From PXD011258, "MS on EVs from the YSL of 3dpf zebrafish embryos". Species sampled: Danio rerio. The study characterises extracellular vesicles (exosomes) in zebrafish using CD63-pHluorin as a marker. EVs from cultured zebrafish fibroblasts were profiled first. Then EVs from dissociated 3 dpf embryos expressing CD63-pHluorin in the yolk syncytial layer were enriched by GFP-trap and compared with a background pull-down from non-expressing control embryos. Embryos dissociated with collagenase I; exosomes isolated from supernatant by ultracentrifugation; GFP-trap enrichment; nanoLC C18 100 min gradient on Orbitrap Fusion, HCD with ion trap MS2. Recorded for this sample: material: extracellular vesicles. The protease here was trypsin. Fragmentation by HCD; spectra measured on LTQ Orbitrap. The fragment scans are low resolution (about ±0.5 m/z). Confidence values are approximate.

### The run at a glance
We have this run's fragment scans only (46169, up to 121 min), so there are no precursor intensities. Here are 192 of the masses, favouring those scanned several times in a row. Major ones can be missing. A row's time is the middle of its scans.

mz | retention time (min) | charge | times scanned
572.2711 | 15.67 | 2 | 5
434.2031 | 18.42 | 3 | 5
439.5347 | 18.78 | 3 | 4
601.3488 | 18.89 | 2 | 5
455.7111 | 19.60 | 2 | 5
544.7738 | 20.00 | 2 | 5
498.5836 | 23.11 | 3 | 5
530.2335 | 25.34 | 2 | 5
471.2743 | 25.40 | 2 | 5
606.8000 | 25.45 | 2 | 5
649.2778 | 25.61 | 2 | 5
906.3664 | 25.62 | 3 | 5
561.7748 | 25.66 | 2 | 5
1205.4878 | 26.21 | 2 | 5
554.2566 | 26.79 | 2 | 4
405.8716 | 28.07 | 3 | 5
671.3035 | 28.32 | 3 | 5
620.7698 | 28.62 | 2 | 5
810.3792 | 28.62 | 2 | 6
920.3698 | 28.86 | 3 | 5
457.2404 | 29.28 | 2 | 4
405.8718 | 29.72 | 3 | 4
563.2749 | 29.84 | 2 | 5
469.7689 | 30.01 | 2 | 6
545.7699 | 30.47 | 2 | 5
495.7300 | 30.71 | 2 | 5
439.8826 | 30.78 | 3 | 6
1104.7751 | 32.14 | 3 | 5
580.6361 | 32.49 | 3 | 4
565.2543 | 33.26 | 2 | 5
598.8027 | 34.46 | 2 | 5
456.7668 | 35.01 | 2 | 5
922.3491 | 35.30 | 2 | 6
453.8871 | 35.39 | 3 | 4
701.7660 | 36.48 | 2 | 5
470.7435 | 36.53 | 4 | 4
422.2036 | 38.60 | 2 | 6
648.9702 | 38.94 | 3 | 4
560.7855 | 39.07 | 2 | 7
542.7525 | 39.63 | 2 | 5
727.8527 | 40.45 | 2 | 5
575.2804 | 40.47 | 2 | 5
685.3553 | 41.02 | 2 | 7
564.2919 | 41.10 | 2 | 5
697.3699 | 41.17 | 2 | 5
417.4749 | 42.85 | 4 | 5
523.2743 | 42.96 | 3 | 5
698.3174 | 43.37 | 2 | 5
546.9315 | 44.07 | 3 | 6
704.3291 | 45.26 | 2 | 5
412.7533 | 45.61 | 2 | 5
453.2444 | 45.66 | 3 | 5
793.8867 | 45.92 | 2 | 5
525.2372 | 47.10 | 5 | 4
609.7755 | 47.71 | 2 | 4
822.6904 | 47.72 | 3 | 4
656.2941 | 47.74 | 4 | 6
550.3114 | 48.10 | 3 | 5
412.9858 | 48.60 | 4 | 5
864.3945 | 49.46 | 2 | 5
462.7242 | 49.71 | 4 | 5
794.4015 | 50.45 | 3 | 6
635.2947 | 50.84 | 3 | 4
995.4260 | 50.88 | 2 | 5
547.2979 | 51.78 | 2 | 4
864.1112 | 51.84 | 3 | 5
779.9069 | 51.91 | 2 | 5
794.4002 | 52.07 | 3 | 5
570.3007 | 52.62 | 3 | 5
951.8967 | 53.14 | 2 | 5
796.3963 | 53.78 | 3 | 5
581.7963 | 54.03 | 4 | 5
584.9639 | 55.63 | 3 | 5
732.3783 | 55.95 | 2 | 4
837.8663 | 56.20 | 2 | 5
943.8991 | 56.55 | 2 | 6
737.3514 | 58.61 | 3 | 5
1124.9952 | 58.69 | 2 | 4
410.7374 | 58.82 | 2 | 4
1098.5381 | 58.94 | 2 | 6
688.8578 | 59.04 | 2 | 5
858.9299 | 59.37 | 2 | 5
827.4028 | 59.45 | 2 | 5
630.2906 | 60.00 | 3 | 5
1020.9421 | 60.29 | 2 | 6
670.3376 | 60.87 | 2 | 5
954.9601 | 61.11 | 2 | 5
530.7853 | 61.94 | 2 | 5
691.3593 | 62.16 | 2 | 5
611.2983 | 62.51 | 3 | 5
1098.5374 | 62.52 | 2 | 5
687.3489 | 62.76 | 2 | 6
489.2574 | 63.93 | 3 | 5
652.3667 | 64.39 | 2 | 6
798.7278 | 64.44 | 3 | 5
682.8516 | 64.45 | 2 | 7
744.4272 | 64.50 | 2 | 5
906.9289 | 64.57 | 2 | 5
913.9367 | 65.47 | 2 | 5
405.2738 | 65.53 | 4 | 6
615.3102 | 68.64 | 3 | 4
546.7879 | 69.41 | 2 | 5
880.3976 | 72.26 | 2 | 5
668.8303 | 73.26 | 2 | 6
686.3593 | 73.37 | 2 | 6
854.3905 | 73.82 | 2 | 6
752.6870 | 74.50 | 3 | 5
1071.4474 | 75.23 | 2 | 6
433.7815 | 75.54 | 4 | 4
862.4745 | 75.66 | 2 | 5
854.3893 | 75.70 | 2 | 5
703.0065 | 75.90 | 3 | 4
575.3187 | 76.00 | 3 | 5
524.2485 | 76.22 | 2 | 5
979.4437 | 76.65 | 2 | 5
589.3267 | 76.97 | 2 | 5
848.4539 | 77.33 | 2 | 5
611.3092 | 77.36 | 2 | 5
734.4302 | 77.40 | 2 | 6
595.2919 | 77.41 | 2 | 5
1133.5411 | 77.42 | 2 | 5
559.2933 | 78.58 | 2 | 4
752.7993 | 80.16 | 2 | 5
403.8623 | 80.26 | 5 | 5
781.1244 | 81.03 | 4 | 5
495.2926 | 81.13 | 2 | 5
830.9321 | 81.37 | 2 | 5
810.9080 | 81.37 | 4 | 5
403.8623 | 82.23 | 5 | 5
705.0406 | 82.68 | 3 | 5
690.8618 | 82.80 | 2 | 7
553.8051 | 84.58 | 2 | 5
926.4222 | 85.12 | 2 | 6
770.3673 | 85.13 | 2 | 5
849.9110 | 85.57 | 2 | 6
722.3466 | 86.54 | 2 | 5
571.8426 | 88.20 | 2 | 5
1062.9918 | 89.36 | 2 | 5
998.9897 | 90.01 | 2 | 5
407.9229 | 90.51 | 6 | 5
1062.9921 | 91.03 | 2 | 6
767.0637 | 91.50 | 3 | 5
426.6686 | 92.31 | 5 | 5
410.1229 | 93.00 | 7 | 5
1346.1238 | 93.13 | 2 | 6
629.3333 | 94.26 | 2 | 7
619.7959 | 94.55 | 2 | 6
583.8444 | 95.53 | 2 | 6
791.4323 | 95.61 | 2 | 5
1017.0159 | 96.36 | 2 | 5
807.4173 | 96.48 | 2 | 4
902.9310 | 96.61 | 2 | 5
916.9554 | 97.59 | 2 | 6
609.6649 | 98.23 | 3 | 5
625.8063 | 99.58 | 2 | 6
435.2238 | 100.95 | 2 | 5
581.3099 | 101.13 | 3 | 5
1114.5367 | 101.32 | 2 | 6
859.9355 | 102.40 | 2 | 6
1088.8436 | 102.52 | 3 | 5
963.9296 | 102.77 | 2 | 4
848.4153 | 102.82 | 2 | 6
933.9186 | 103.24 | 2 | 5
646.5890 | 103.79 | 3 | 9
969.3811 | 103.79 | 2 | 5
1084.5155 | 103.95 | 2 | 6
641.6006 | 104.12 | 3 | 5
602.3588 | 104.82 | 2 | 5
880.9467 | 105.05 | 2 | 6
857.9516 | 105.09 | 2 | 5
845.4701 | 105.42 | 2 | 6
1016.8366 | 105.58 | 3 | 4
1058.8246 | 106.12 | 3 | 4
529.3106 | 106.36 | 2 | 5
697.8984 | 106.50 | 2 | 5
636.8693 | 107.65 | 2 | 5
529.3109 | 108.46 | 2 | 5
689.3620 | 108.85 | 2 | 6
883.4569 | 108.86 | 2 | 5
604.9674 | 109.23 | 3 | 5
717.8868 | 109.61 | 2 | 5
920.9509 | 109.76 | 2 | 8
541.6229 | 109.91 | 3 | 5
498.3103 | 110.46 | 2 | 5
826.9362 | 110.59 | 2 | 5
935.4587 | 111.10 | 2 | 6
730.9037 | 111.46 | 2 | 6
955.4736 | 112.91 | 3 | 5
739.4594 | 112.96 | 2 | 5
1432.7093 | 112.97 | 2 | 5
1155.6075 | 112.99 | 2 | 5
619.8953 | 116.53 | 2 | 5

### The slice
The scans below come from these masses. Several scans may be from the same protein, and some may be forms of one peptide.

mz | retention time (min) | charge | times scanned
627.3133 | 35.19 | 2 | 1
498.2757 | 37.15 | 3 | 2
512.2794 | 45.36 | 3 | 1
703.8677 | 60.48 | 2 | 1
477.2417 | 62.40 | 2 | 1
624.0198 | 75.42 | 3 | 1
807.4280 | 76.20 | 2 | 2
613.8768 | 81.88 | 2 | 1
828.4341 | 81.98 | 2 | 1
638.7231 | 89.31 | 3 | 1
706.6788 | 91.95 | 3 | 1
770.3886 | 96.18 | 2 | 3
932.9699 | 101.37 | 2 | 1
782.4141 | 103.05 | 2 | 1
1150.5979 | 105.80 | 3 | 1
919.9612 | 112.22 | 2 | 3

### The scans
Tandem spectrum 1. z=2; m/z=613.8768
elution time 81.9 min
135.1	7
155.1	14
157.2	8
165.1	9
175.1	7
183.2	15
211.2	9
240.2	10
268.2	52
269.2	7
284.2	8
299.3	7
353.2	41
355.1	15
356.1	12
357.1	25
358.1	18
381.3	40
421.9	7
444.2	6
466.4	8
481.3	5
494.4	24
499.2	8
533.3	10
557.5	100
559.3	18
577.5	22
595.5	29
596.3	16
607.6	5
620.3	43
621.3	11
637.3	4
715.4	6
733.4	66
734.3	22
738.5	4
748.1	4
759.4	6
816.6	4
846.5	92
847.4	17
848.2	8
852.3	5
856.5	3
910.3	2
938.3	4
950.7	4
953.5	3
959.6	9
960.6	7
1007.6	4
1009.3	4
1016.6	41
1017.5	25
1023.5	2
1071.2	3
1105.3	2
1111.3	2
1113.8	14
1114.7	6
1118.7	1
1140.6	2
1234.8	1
First choice: IPGIIISSTAVR (prob. 99%)
Protein: DNA replication licensing factor MCM5 (mcm5, Q6NV07)
Peak identities: 175.1 y1, 533.3 y5, 620.3 y6, 733.4 y7, 846.5 y8, 959.6 y9, 1016.6 y10, 1113.8 y11, 557.5 y11 2+, 211.2 b2, 268.2 b3, 381.3 b4, 494.4 b5, 607.6 b6, 953.5 b10, 157.2 y1-H2O, 715.4 y7-H2O, 183.2 a2, 240.2 a3, 353.2 a4, 466.4 a5, 621.3 y6 isotope, 734.3 y7 isotope, 847.4 y8 isotope, 960.6 y9 isotope, 1017.5 y10 isotope, 1114.7 y11 isotope

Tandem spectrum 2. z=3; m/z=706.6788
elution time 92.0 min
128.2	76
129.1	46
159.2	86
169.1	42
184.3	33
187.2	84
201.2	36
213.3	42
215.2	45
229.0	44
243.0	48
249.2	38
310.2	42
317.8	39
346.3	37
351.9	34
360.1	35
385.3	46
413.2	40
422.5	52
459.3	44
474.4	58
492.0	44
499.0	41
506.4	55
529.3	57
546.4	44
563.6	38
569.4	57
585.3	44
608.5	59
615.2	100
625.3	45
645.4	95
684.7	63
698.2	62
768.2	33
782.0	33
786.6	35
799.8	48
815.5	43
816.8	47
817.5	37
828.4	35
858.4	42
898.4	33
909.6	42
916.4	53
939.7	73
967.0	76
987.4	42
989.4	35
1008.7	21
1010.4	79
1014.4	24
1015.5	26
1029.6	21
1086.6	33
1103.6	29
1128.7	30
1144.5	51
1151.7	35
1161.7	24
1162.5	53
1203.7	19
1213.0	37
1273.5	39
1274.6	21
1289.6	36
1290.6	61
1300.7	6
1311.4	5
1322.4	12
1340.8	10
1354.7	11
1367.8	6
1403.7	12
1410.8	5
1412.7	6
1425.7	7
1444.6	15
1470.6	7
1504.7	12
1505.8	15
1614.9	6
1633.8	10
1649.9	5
First choice: no confident match

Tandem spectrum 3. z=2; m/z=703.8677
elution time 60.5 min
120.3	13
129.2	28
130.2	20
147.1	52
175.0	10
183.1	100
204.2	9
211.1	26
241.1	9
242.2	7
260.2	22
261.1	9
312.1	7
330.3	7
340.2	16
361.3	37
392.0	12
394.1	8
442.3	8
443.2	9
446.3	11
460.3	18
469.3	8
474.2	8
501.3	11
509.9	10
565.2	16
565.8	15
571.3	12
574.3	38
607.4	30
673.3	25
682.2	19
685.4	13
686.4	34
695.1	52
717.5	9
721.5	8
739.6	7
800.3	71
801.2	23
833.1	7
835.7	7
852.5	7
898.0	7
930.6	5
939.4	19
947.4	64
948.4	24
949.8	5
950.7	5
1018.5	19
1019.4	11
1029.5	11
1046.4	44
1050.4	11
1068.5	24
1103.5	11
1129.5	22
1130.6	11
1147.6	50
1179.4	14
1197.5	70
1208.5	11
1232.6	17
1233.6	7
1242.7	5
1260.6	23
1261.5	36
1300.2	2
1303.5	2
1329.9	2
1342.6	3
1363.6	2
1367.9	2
First choice: unidentified

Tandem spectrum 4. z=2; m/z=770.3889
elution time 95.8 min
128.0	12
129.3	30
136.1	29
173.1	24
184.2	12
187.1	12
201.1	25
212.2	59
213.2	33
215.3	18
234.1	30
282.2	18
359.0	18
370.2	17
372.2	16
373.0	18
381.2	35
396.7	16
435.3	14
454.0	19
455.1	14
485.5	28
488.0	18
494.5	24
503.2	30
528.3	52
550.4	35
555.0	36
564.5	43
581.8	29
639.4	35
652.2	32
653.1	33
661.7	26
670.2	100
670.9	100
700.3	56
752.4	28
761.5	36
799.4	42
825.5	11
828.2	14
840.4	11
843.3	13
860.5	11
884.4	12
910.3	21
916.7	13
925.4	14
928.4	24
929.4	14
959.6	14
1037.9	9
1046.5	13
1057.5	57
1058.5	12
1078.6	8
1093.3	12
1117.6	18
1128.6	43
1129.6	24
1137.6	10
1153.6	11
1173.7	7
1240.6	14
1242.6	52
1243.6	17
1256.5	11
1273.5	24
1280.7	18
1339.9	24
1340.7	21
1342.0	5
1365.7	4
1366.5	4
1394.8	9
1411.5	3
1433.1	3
First choice: LSPNAEEVATFFSK (prob. 99%)
Protein: DNA topoisomerase I (top1a, Q1ED17)
Peak identities: 234.1 y2, 381.2 y3, 528.3 y4, 700.3 y6, 799.4 y7, 928.4 y8, 1057.5 y9, 1128.6 y10, 1242.6 y11, 670.2 y12 2+, 201.1 b2, 840.4 b8, 173.1 a2, 1365.7 a13, 761.5 precursor-H2O 2+, 929.4 y8 isotope, 1058.5 y9 isotope, 1129.6 y10 isotope, 1243.6 y11 isotope

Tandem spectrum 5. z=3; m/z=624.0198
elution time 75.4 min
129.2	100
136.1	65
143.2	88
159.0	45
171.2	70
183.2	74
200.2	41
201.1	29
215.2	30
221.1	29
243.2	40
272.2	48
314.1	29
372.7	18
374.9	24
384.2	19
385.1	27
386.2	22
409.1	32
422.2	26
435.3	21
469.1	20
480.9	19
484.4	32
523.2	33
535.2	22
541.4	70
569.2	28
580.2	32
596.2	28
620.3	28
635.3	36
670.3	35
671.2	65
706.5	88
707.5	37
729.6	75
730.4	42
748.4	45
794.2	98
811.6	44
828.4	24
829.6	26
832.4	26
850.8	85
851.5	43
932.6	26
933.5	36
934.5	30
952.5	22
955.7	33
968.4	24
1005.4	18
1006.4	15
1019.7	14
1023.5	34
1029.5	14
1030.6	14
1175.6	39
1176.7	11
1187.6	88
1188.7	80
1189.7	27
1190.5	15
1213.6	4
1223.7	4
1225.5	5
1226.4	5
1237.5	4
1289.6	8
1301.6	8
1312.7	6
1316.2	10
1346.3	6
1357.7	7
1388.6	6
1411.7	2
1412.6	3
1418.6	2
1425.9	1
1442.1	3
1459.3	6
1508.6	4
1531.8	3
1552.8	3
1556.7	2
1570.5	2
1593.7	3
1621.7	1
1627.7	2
First choice: AVIEAAKPGVSVLSLC[Carbamidomethyl]QK (prob. 99%)
Protein: Novel protein similar to human proliferation-associated 2G4 protein (PA2G4) (pa2g4a, Q8AW82)
Peak identities: 435.3 y3, 635.3 y5, 748.4 y6, 374.9 y6 2+, 1187.6 y11, 729.6 y14 2+, 794.2 y15 2+, 850.8 y16 2+, 171.2 b2, 484.4 b5, 469.1 b10 2+, 1023.5 b11, 129.2 y1-H2O, 829.6 y7-H2O, 143.2 a2, 1188.7 y11 isotope

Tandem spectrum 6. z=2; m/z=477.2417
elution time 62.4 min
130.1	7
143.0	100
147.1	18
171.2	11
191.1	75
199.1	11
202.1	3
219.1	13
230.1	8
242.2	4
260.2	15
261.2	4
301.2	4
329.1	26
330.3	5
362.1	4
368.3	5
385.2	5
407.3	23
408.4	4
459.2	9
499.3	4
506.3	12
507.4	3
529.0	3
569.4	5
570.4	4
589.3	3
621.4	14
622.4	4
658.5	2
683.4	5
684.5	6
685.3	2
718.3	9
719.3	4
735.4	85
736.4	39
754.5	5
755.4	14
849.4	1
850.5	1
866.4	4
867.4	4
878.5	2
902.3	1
First choice: SMNDVFLK (prob. 99%)
Protein: Tetraspanin-36 (tspan36, Q6NWG0)
Peak identities: 147.1 y1, 260.2 y2, 407.3 y3, 506.3 y4, 621.4 y5, 735.4 y6, 368.3 y6 2+, 866.4 y7, 219.1 b2, 130.1 y1-NH3, 242.2 y2-H2O, 718.3 y6-NH3, 849.4 y7-NH3, 191.1 a2, 408.4 y3 isotope, 507.4 y4 isotope, 622.4 y5 isotope, 719.3 y6-NH3 isotope, 736.4 y6 isotope

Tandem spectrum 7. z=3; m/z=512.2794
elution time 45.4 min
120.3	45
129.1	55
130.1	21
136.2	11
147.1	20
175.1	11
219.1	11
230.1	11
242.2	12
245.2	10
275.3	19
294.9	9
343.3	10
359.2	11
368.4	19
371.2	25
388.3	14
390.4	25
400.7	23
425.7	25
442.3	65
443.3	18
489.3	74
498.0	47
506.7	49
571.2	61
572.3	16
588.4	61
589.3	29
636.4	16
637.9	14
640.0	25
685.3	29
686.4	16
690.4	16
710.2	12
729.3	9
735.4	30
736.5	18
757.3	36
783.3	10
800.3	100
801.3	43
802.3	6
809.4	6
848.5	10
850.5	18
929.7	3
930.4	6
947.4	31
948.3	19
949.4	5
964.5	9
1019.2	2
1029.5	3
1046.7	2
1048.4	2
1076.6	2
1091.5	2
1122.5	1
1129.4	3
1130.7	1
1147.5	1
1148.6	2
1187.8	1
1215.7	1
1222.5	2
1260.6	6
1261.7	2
First choice: unassigned

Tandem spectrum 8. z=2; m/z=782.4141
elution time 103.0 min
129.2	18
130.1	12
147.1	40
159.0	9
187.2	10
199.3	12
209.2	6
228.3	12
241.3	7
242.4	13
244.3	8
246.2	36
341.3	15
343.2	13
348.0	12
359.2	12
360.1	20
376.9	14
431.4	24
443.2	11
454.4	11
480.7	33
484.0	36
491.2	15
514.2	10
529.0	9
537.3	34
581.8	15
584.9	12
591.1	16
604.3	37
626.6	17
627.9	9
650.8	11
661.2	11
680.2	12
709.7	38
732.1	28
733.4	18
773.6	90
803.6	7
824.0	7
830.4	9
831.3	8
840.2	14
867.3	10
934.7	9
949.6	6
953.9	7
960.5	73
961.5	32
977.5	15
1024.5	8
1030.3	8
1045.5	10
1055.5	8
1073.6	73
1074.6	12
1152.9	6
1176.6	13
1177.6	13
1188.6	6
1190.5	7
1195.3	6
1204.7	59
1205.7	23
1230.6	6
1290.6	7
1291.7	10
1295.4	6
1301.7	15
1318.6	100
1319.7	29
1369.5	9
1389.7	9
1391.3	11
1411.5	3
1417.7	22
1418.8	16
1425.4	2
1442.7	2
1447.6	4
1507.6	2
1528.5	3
First choice: unassigned

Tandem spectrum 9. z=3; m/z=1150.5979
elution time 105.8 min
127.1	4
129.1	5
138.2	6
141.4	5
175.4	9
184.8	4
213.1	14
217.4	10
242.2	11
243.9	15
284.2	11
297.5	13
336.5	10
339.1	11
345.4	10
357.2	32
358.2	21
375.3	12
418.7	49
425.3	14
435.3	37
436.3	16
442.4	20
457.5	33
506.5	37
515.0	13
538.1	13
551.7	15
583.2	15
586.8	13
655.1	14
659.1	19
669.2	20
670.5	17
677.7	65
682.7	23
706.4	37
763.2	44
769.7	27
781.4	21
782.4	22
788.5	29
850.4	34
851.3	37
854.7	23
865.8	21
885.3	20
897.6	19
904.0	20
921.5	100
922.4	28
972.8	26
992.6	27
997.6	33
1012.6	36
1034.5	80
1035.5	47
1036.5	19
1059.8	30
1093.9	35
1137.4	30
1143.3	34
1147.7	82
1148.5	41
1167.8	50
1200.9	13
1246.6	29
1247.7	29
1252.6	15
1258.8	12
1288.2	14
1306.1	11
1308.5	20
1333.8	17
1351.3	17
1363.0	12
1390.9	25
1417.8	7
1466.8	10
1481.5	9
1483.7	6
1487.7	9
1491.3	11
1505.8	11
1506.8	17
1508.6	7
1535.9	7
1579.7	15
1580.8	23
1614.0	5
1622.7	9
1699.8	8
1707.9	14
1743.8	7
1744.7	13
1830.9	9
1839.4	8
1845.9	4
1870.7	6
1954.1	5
First choice: IENILSEKPQVTQVYSDDGSVIIASSVAAPYR (prob. 99%)
Protein: Paraoxonase (pon2, Q6NXA5)
Peak identities: 435.3 y3, 763.2 y7, 850.4 y8, 921.5 y9, 1034.5 y10, 1147.7 y11, 1246.6 y12, 1333.8 y13, 1505.8 y15, 1707.9 y17, 854.7 y17 2+, 1870.7 y18, 1491.3 y28 2+, 357.2 b3, 670.5 b6, 1508.6 b29 2+, 1487.7 y15-H2O, 339.1 b3-H2O, 781.4 b7-H2O, 782.4 b7-NH3, 1143.3 b21-H2O 2+, 1390.9 y26 2+ or y14, 922.4 y9 isotope, 1035.5 y10 isotope, 1148.5 y11 isotope

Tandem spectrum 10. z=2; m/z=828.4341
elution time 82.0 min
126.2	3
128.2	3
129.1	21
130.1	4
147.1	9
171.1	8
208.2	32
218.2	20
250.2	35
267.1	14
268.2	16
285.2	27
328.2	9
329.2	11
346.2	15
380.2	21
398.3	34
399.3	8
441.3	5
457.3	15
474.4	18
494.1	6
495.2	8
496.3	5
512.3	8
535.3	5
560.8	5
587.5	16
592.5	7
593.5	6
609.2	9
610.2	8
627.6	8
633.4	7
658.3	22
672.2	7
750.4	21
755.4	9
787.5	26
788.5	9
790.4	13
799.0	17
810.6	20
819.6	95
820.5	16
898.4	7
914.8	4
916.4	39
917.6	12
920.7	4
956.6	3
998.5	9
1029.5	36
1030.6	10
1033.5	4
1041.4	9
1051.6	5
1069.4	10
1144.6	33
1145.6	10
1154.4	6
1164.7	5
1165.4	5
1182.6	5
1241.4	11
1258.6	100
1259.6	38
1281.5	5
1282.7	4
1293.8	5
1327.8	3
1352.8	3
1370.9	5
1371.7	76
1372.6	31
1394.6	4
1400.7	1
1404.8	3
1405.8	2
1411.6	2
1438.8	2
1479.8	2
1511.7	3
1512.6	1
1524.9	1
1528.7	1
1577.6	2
First choice: [Acetyl]-NKLNDLEEALQQAK (prob. 85%)
Protein: Keratin, type II cytoskeletal 2 epidermal (KRT2, P35908, Homo sapiens) (or a close relative), a common contaminant
Peak identities: 147.1 y1, 218.2 y2, 346.2 y3, 474.4 y4, 587.5 y5, 658.3 y6, 787.5 y7, 916.4 y8, 1029.5 y9, 1144.6 y10, 1258.6 y11, 1371.7 y12, 750.4 y13 2+, 285.2 b2, 398.3 b3, 512.3 b4, 998.5 b8, 1069.4 b9, 535.3 b9 2+, 1182.6 b10, 1438.8 b12, 755.4 b13 2+, 328.2 y3-H2O, 329.2 y3-NH3, 457.3 y4-NH3, 898.4 y8-H2O, 267.1 b2-H2O, 268.2 b2-NH3, 380.2 b3-H2O, 495.2 b4-NH3, 609.2 b5-H2O, 1051.6 b9-H2O, 1164.7 b10-H2O, 1293.8 b11-NH3, 129.1 a1 or y1-H2O, 819.6 precursor-H2O 2+, 399.3 b3 isotope, 788.5 y7 isotope, 917.6 y8 isotope, 1030.6 y9 isotope, 1145.6 y10 isotope, 1259.6 y11 isotope, 1372.6 y12 isotope

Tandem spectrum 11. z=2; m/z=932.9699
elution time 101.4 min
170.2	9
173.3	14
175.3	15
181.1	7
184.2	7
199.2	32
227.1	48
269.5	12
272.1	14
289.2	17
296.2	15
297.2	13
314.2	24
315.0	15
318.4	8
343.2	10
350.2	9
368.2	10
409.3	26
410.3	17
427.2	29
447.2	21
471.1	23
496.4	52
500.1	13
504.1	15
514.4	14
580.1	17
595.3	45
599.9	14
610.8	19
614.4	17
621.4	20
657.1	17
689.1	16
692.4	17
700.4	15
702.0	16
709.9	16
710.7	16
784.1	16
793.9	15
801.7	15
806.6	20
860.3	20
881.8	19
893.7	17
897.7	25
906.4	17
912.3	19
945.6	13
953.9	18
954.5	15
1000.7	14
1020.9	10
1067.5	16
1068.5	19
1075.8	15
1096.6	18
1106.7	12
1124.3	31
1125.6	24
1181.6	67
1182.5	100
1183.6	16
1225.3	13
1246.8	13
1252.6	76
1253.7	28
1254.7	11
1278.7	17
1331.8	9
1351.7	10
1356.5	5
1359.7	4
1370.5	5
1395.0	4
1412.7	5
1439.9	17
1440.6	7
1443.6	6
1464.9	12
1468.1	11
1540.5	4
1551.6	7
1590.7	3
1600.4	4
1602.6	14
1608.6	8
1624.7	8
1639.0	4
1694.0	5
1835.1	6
First choice: [Delta:H(2)C(2)]-SISISVAGGGGGFGAAGGFGGR (prob. 85%)
Protein: Keratin, type II cytoskeletal 2 epidermal (KRT2, P35908, Homo sapiens) (or a close relative), a common contaminant
Peak identities: 175.3 y1, 289.2 y3, 621.4 y7, 692.4 y8, 1067.5 y13, 1124.3 y14, 1181.6 y15, 1252.6 y16, 1351.7 y17, 1551.6 y19, 1639.0 y20, 227.1 b2, 314.2 b3, 427.2 b4, 514.4 b5, 272.1 y3-NH3, 296.2 b3-H2O, 409.3 b4-H2O, 496.4 b5-H2O, 595.3 b6-H2O, 1412.7 b18-NH3, 199.2 a2, 1253.7 y16 isotope

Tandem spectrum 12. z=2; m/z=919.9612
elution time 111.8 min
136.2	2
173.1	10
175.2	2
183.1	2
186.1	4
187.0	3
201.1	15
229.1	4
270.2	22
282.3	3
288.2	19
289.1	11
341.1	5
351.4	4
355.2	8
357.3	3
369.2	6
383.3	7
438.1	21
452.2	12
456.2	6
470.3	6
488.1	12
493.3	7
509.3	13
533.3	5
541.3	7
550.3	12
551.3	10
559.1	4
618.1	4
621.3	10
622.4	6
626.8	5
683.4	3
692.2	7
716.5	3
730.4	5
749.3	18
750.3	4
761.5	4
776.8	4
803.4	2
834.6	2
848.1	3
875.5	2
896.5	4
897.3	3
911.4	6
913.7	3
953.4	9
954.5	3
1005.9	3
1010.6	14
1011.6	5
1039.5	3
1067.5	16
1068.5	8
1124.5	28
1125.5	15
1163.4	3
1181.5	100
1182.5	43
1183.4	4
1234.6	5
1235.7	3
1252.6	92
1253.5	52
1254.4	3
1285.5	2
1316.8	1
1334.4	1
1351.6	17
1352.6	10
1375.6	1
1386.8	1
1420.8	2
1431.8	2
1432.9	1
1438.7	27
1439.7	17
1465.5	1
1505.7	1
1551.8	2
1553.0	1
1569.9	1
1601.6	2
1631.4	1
Relative to scan 11, this peptide measures about 26.02 Da lighter. Shared peaks include that scan's y3, y7, y8, y13, y14, y15, y16 and y17. Shifted by that mass: that scan's b2 to 201.1, b3 to 288.2, b5 to 488.1.
First choice: SISISVAGGGGGFGAAGGFGGR (prob. 99%)
Protein: Keratin, type II cytoskeletal 2 epidermal (KRT2, P35908, Homo sapiens) (or a close relative), a common contaminant
Peak identities: 175.2 y1, 289.1 y3, 493.3 y5, 550.3 y6, 621.3 y7, 692.2 y8, 749.3 y9, 896.5 y10, 953.4 y11, 1010.6 y12, 1067.5 y13, 1124.5 y14, 1181.5 y15, 1252.6 y16, 626.8 y16 2+, 1351.6 y17, 1438.7 y18, 201.1 b2, 288.2 b3, 488.1 b5, 533.3 y6-NH3, 1234.6 y16-H2O, 1420.8 y18-H2O, 183.1 b2-H2O, 270.2 b3-H2O, 383.3 b4-H2O, 470.3 b5-H2O, 173.1 a2, 750.3 y9 isotope, 897.3 y10 isotope, 954.5 y11 isotope, 1011.6 y12 isotope, 1068.5 y13 isotope, 1125.5 y14 isotope, 1182.5 y15 isotope, 1235.7 y16-H2O isotope, 1253.5 y16 isotope, 1352.6 y17 isotope, 1439.7 y18 isotope

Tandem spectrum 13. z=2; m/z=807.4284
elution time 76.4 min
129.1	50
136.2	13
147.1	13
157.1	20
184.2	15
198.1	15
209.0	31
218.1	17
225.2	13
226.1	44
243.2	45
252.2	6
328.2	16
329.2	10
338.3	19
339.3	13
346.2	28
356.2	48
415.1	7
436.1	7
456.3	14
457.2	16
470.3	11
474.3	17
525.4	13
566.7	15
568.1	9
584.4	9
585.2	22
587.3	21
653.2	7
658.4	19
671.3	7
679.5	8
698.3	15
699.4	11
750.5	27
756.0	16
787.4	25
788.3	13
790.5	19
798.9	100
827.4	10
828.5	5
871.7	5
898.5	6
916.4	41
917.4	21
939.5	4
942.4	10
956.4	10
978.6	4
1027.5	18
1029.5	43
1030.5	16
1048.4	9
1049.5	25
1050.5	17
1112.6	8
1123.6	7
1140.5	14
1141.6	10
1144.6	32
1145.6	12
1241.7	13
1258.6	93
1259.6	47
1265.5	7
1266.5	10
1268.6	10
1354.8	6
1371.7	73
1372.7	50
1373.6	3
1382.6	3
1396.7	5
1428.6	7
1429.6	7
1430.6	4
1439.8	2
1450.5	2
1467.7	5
Relative to scan 10, this peptide measures about 42.01 Da lighter. Shared peaks include that scan's y6, y7, y8, y9, y10, y11, y12 and y13 2+. Moved by the same mass: scan 10's b2 to 243.2, b3 to 356.2, b4 to 470.3, b8 to 956.4, b9 to 1027.5.
First choice: NKLNDLEEALQQAK (prob. 99%)
Protein: Keratin, type II cytoskeletal 2 epidermal (KRT2, P35908, Homo sapiens) (or a close relative), a common contaminant
Peak identities: 147.1 y1, 218.1 y2, 346.2 y3, 474.3 y4, 587.3 y5, 658.4 y6, 787.4 y7, 916.4 y8, 1029.5 y9, 1144.6 y10, 1258.6 y11, 1371.7 y12, 750.5 y13 2+, 243.2 b2, 356.2 b3, 470.3 b4, 585.2 b5, 698.3 b6, 827.4 b7, 956.4 b8, 1027.5 b9, 1140.5 b10, 1268.6 b11, 1396.7 b12, 1467.7 b13, 129.1 y1-H2O, 456.3 y4-H2O, 457.2 y4-NH3, 898.5 y8-H2O, 1354.8 y12-NH3, 225.2 b2-H2O, 226.1 b2-NH3, 338.3 b3-H2O, 939.5 b8-NH3, 1123.6 b10-NH3, 1112.6 a10, 1439.8 a13, 328.2 a3 or y3-H2O, 788.3 y7 isotope, 828.5 b7 isotope, 917.4 y8 isotope, 1030.5 y9 isotope, 1141.6 b10 isotope, 1145.6 y10 isotope, 1259.6 y11 isotope, 1372.7 y12 isotope

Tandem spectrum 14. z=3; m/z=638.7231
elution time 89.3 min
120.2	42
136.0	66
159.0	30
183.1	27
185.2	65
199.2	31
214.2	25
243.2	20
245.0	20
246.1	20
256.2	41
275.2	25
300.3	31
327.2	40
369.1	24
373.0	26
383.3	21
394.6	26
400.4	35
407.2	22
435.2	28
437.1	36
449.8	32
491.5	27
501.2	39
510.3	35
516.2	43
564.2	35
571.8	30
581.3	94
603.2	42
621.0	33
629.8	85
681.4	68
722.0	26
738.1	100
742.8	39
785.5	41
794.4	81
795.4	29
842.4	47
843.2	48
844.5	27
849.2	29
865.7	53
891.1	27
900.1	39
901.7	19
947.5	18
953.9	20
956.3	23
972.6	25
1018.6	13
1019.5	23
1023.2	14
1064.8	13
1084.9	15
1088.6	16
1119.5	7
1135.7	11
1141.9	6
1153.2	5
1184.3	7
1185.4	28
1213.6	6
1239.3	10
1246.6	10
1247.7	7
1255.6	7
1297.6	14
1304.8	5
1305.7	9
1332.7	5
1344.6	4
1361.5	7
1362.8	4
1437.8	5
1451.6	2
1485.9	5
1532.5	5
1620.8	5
First choice: LAAAILGGIDQIHIKPGVK (prob. 99%)
Protein: rRNA 2'-O-methyltransferase fibrillarin (fbl, Q7ZTZ4)
Peak identities: 246.1 y2, 400.4 y4, 1019.5 y9, 510.3 y9 2+, 1304.8 y12, 681.4 y13 2+, 738.1 y14 2+, 794.4 y15 2+, 865.7 y17 2+, 185.2 b2, 256.2 b3, 327.2 b4, 383.3 y4-NH3, 1255.6 b13-H2O

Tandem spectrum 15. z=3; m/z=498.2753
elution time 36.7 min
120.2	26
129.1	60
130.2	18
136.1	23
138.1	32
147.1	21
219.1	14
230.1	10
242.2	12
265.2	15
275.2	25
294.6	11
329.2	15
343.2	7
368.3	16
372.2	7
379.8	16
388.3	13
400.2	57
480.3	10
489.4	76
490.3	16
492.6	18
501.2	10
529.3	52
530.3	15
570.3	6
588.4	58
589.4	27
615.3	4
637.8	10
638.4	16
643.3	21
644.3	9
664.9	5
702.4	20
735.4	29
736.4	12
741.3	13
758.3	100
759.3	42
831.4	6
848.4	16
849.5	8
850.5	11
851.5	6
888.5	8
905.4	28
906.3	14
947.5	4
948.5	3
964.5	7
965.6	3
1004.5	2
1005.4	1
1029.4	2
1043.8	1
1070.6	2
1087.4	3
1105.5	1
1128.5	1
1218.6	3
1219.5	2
First choice: RTAAENDFVTLKK (prob. 99%)
Protein: Keratin, type II cytoskeletal 2 epidermal (KRT2, P35908, Homo sapiens) (or a close relative), a common contaminant
Peak identities: 147.1 y1, 275.2 y2, 138.1 y2 2+, 388.3 y3, 489.4 y4, 588.4 y5, 735.4 y6, 368.3 y6 2+, 850.5 y7, 964.5 y8, 329.2 b3, 400.2 b4, 529.3 b5, 265.2 b5 2+, 643.3 b6, 758.3 b7, 379.8 b7 2+, 905.4 b8, 1004.5 b9, 1105.5 b10, 1218.6 b11, 570.3 y5-H2O, 947.5 y8-NH3, 741.3 b7-NH3, 1087.4 b10-H2O, 664.9 b12-H2O 2+, 230.1 a2, 372.2 a4, 615.3 a6, 129.1 a1 or y1-H2O, 492.6 precursor-H2O 3+, 120.2 imm(F), 490.3 y4 isotope, 530.3 b5 isotope, 589.4 y5 isotope, 644.3 b6 isotope, 736.4 y6 isotope, 759.3 b7 isotope, 851.5 y7 isotope, 906.3 b8 isotope, 948.5 y8-NH3 isotope, 965.6 y8 isotope, 1005.4 b9 isotope, 1219.5 b11 isotope

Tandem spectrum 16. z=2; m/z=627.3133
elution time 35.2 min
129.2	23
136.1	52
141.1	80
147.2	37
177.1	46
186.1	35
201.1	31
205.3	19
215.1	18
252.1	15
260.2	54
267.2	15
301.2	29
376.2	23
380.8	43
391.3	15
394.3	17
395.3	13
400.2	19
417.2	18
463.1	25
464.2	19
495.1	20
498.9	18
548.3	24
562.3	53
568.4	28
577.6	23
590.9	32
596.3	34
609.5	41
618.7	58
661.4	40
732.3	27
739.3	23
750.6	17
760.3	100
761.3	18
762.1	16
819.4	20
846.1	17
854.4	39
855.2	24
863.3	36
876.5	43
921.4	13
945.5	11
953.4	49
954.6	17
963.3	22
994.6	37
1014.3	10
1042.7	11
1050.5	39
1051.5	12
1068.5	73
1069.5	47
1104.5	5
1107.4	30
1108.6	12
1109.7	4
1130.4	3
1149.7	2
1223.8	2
First choice: K[Carbamidomethyl]DVDNAYMIK (prob. 65%) / [Carbamidomethyl]-KDVDNAYMIK (prob. 25%)
Protein: Keratin, type II cytoskeletal 2 epidermal (KRT2, P35908, Homo sapiens) (or a close relative), a common contaminant
Peak identities under the best match: 147.2 y1, 260.2 y2, 391.3 y3, 739.3 y6, 854.4 y7, 953.4 y8, 1068.5 y9, 301.2 b2, 400.2 b3, 863.3 b7, 994.6 b8, 1107.4 b9, 129.2 y1-H2O, 618.7 precursor-H2O 2+, 136.1 imm(Y), 855.2 y7 isotope, 954.6 y8 isotope, 1069.5 y9 isotope

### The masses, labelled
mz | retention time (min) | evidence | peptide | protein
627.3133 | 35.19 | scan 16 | K[Carbamidomethyl]DVDNAYMIK (site uncertain) | KRT2 of Homo sapiens (or a close relative), a contaminant
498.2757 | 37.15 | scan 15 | RTAAENDFVTLKK | KRT2 of Homo sapiens (or a close relative), a contaminant
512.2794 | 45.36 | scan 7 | not assigned | -
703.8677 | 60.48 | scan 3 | not assigned | -
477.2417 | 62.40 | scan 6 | SMNDVFLK | tspan36
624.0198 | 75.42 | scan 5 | AVIEAAKPGVSVLSLC[Carbamidomethyl]QK | pa2g4a
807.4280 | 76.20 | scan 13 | NKLNDLEEALQQAK | KRT2 of Homo sapiens (or a close relative), a contaminant
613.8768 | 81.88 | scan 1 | IPGIIISSTAVR | mcm5
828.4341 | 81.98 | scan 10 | [Acetyl]-NKLNDLEEALQQAK | KRT2 of Homo sapiens (or a close relative), a contaminant
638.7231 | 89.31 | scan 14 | LAAAILGGIDQIHIKPGVK | fbl
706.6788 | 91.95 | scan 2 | not assigned | -
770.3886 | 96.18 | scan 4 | LSPNAEEVATFFSK | top1a
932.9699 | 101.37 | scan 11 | [Delta:H(2)C(2)]-SISISVAGGGGGFGAAGGFGGR | KRT2 of Homo sapiens (or a close relative), a contaminant
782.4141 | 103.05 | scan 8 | not assigned | -
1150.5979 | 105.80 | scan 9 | IENILSEKPQVTQVYSDDGSVIIASSVAAPYR | pon2
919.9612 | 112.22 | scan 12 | SISISVAGGGGGFGAAGGFGGR | KRT2 of Homo sapiens (or a close relative), a contaminant

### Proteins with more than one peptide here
- Scans 10, 11, 12, 13, 15 and 16: 4 peptides of Keratin, type II cytoskeletal 2 epidermal (KRT2, P35908, Homo sapiens), a common contaminant. These scans cover residues 71-92, 275-296 and 440-453 of its 639 residues.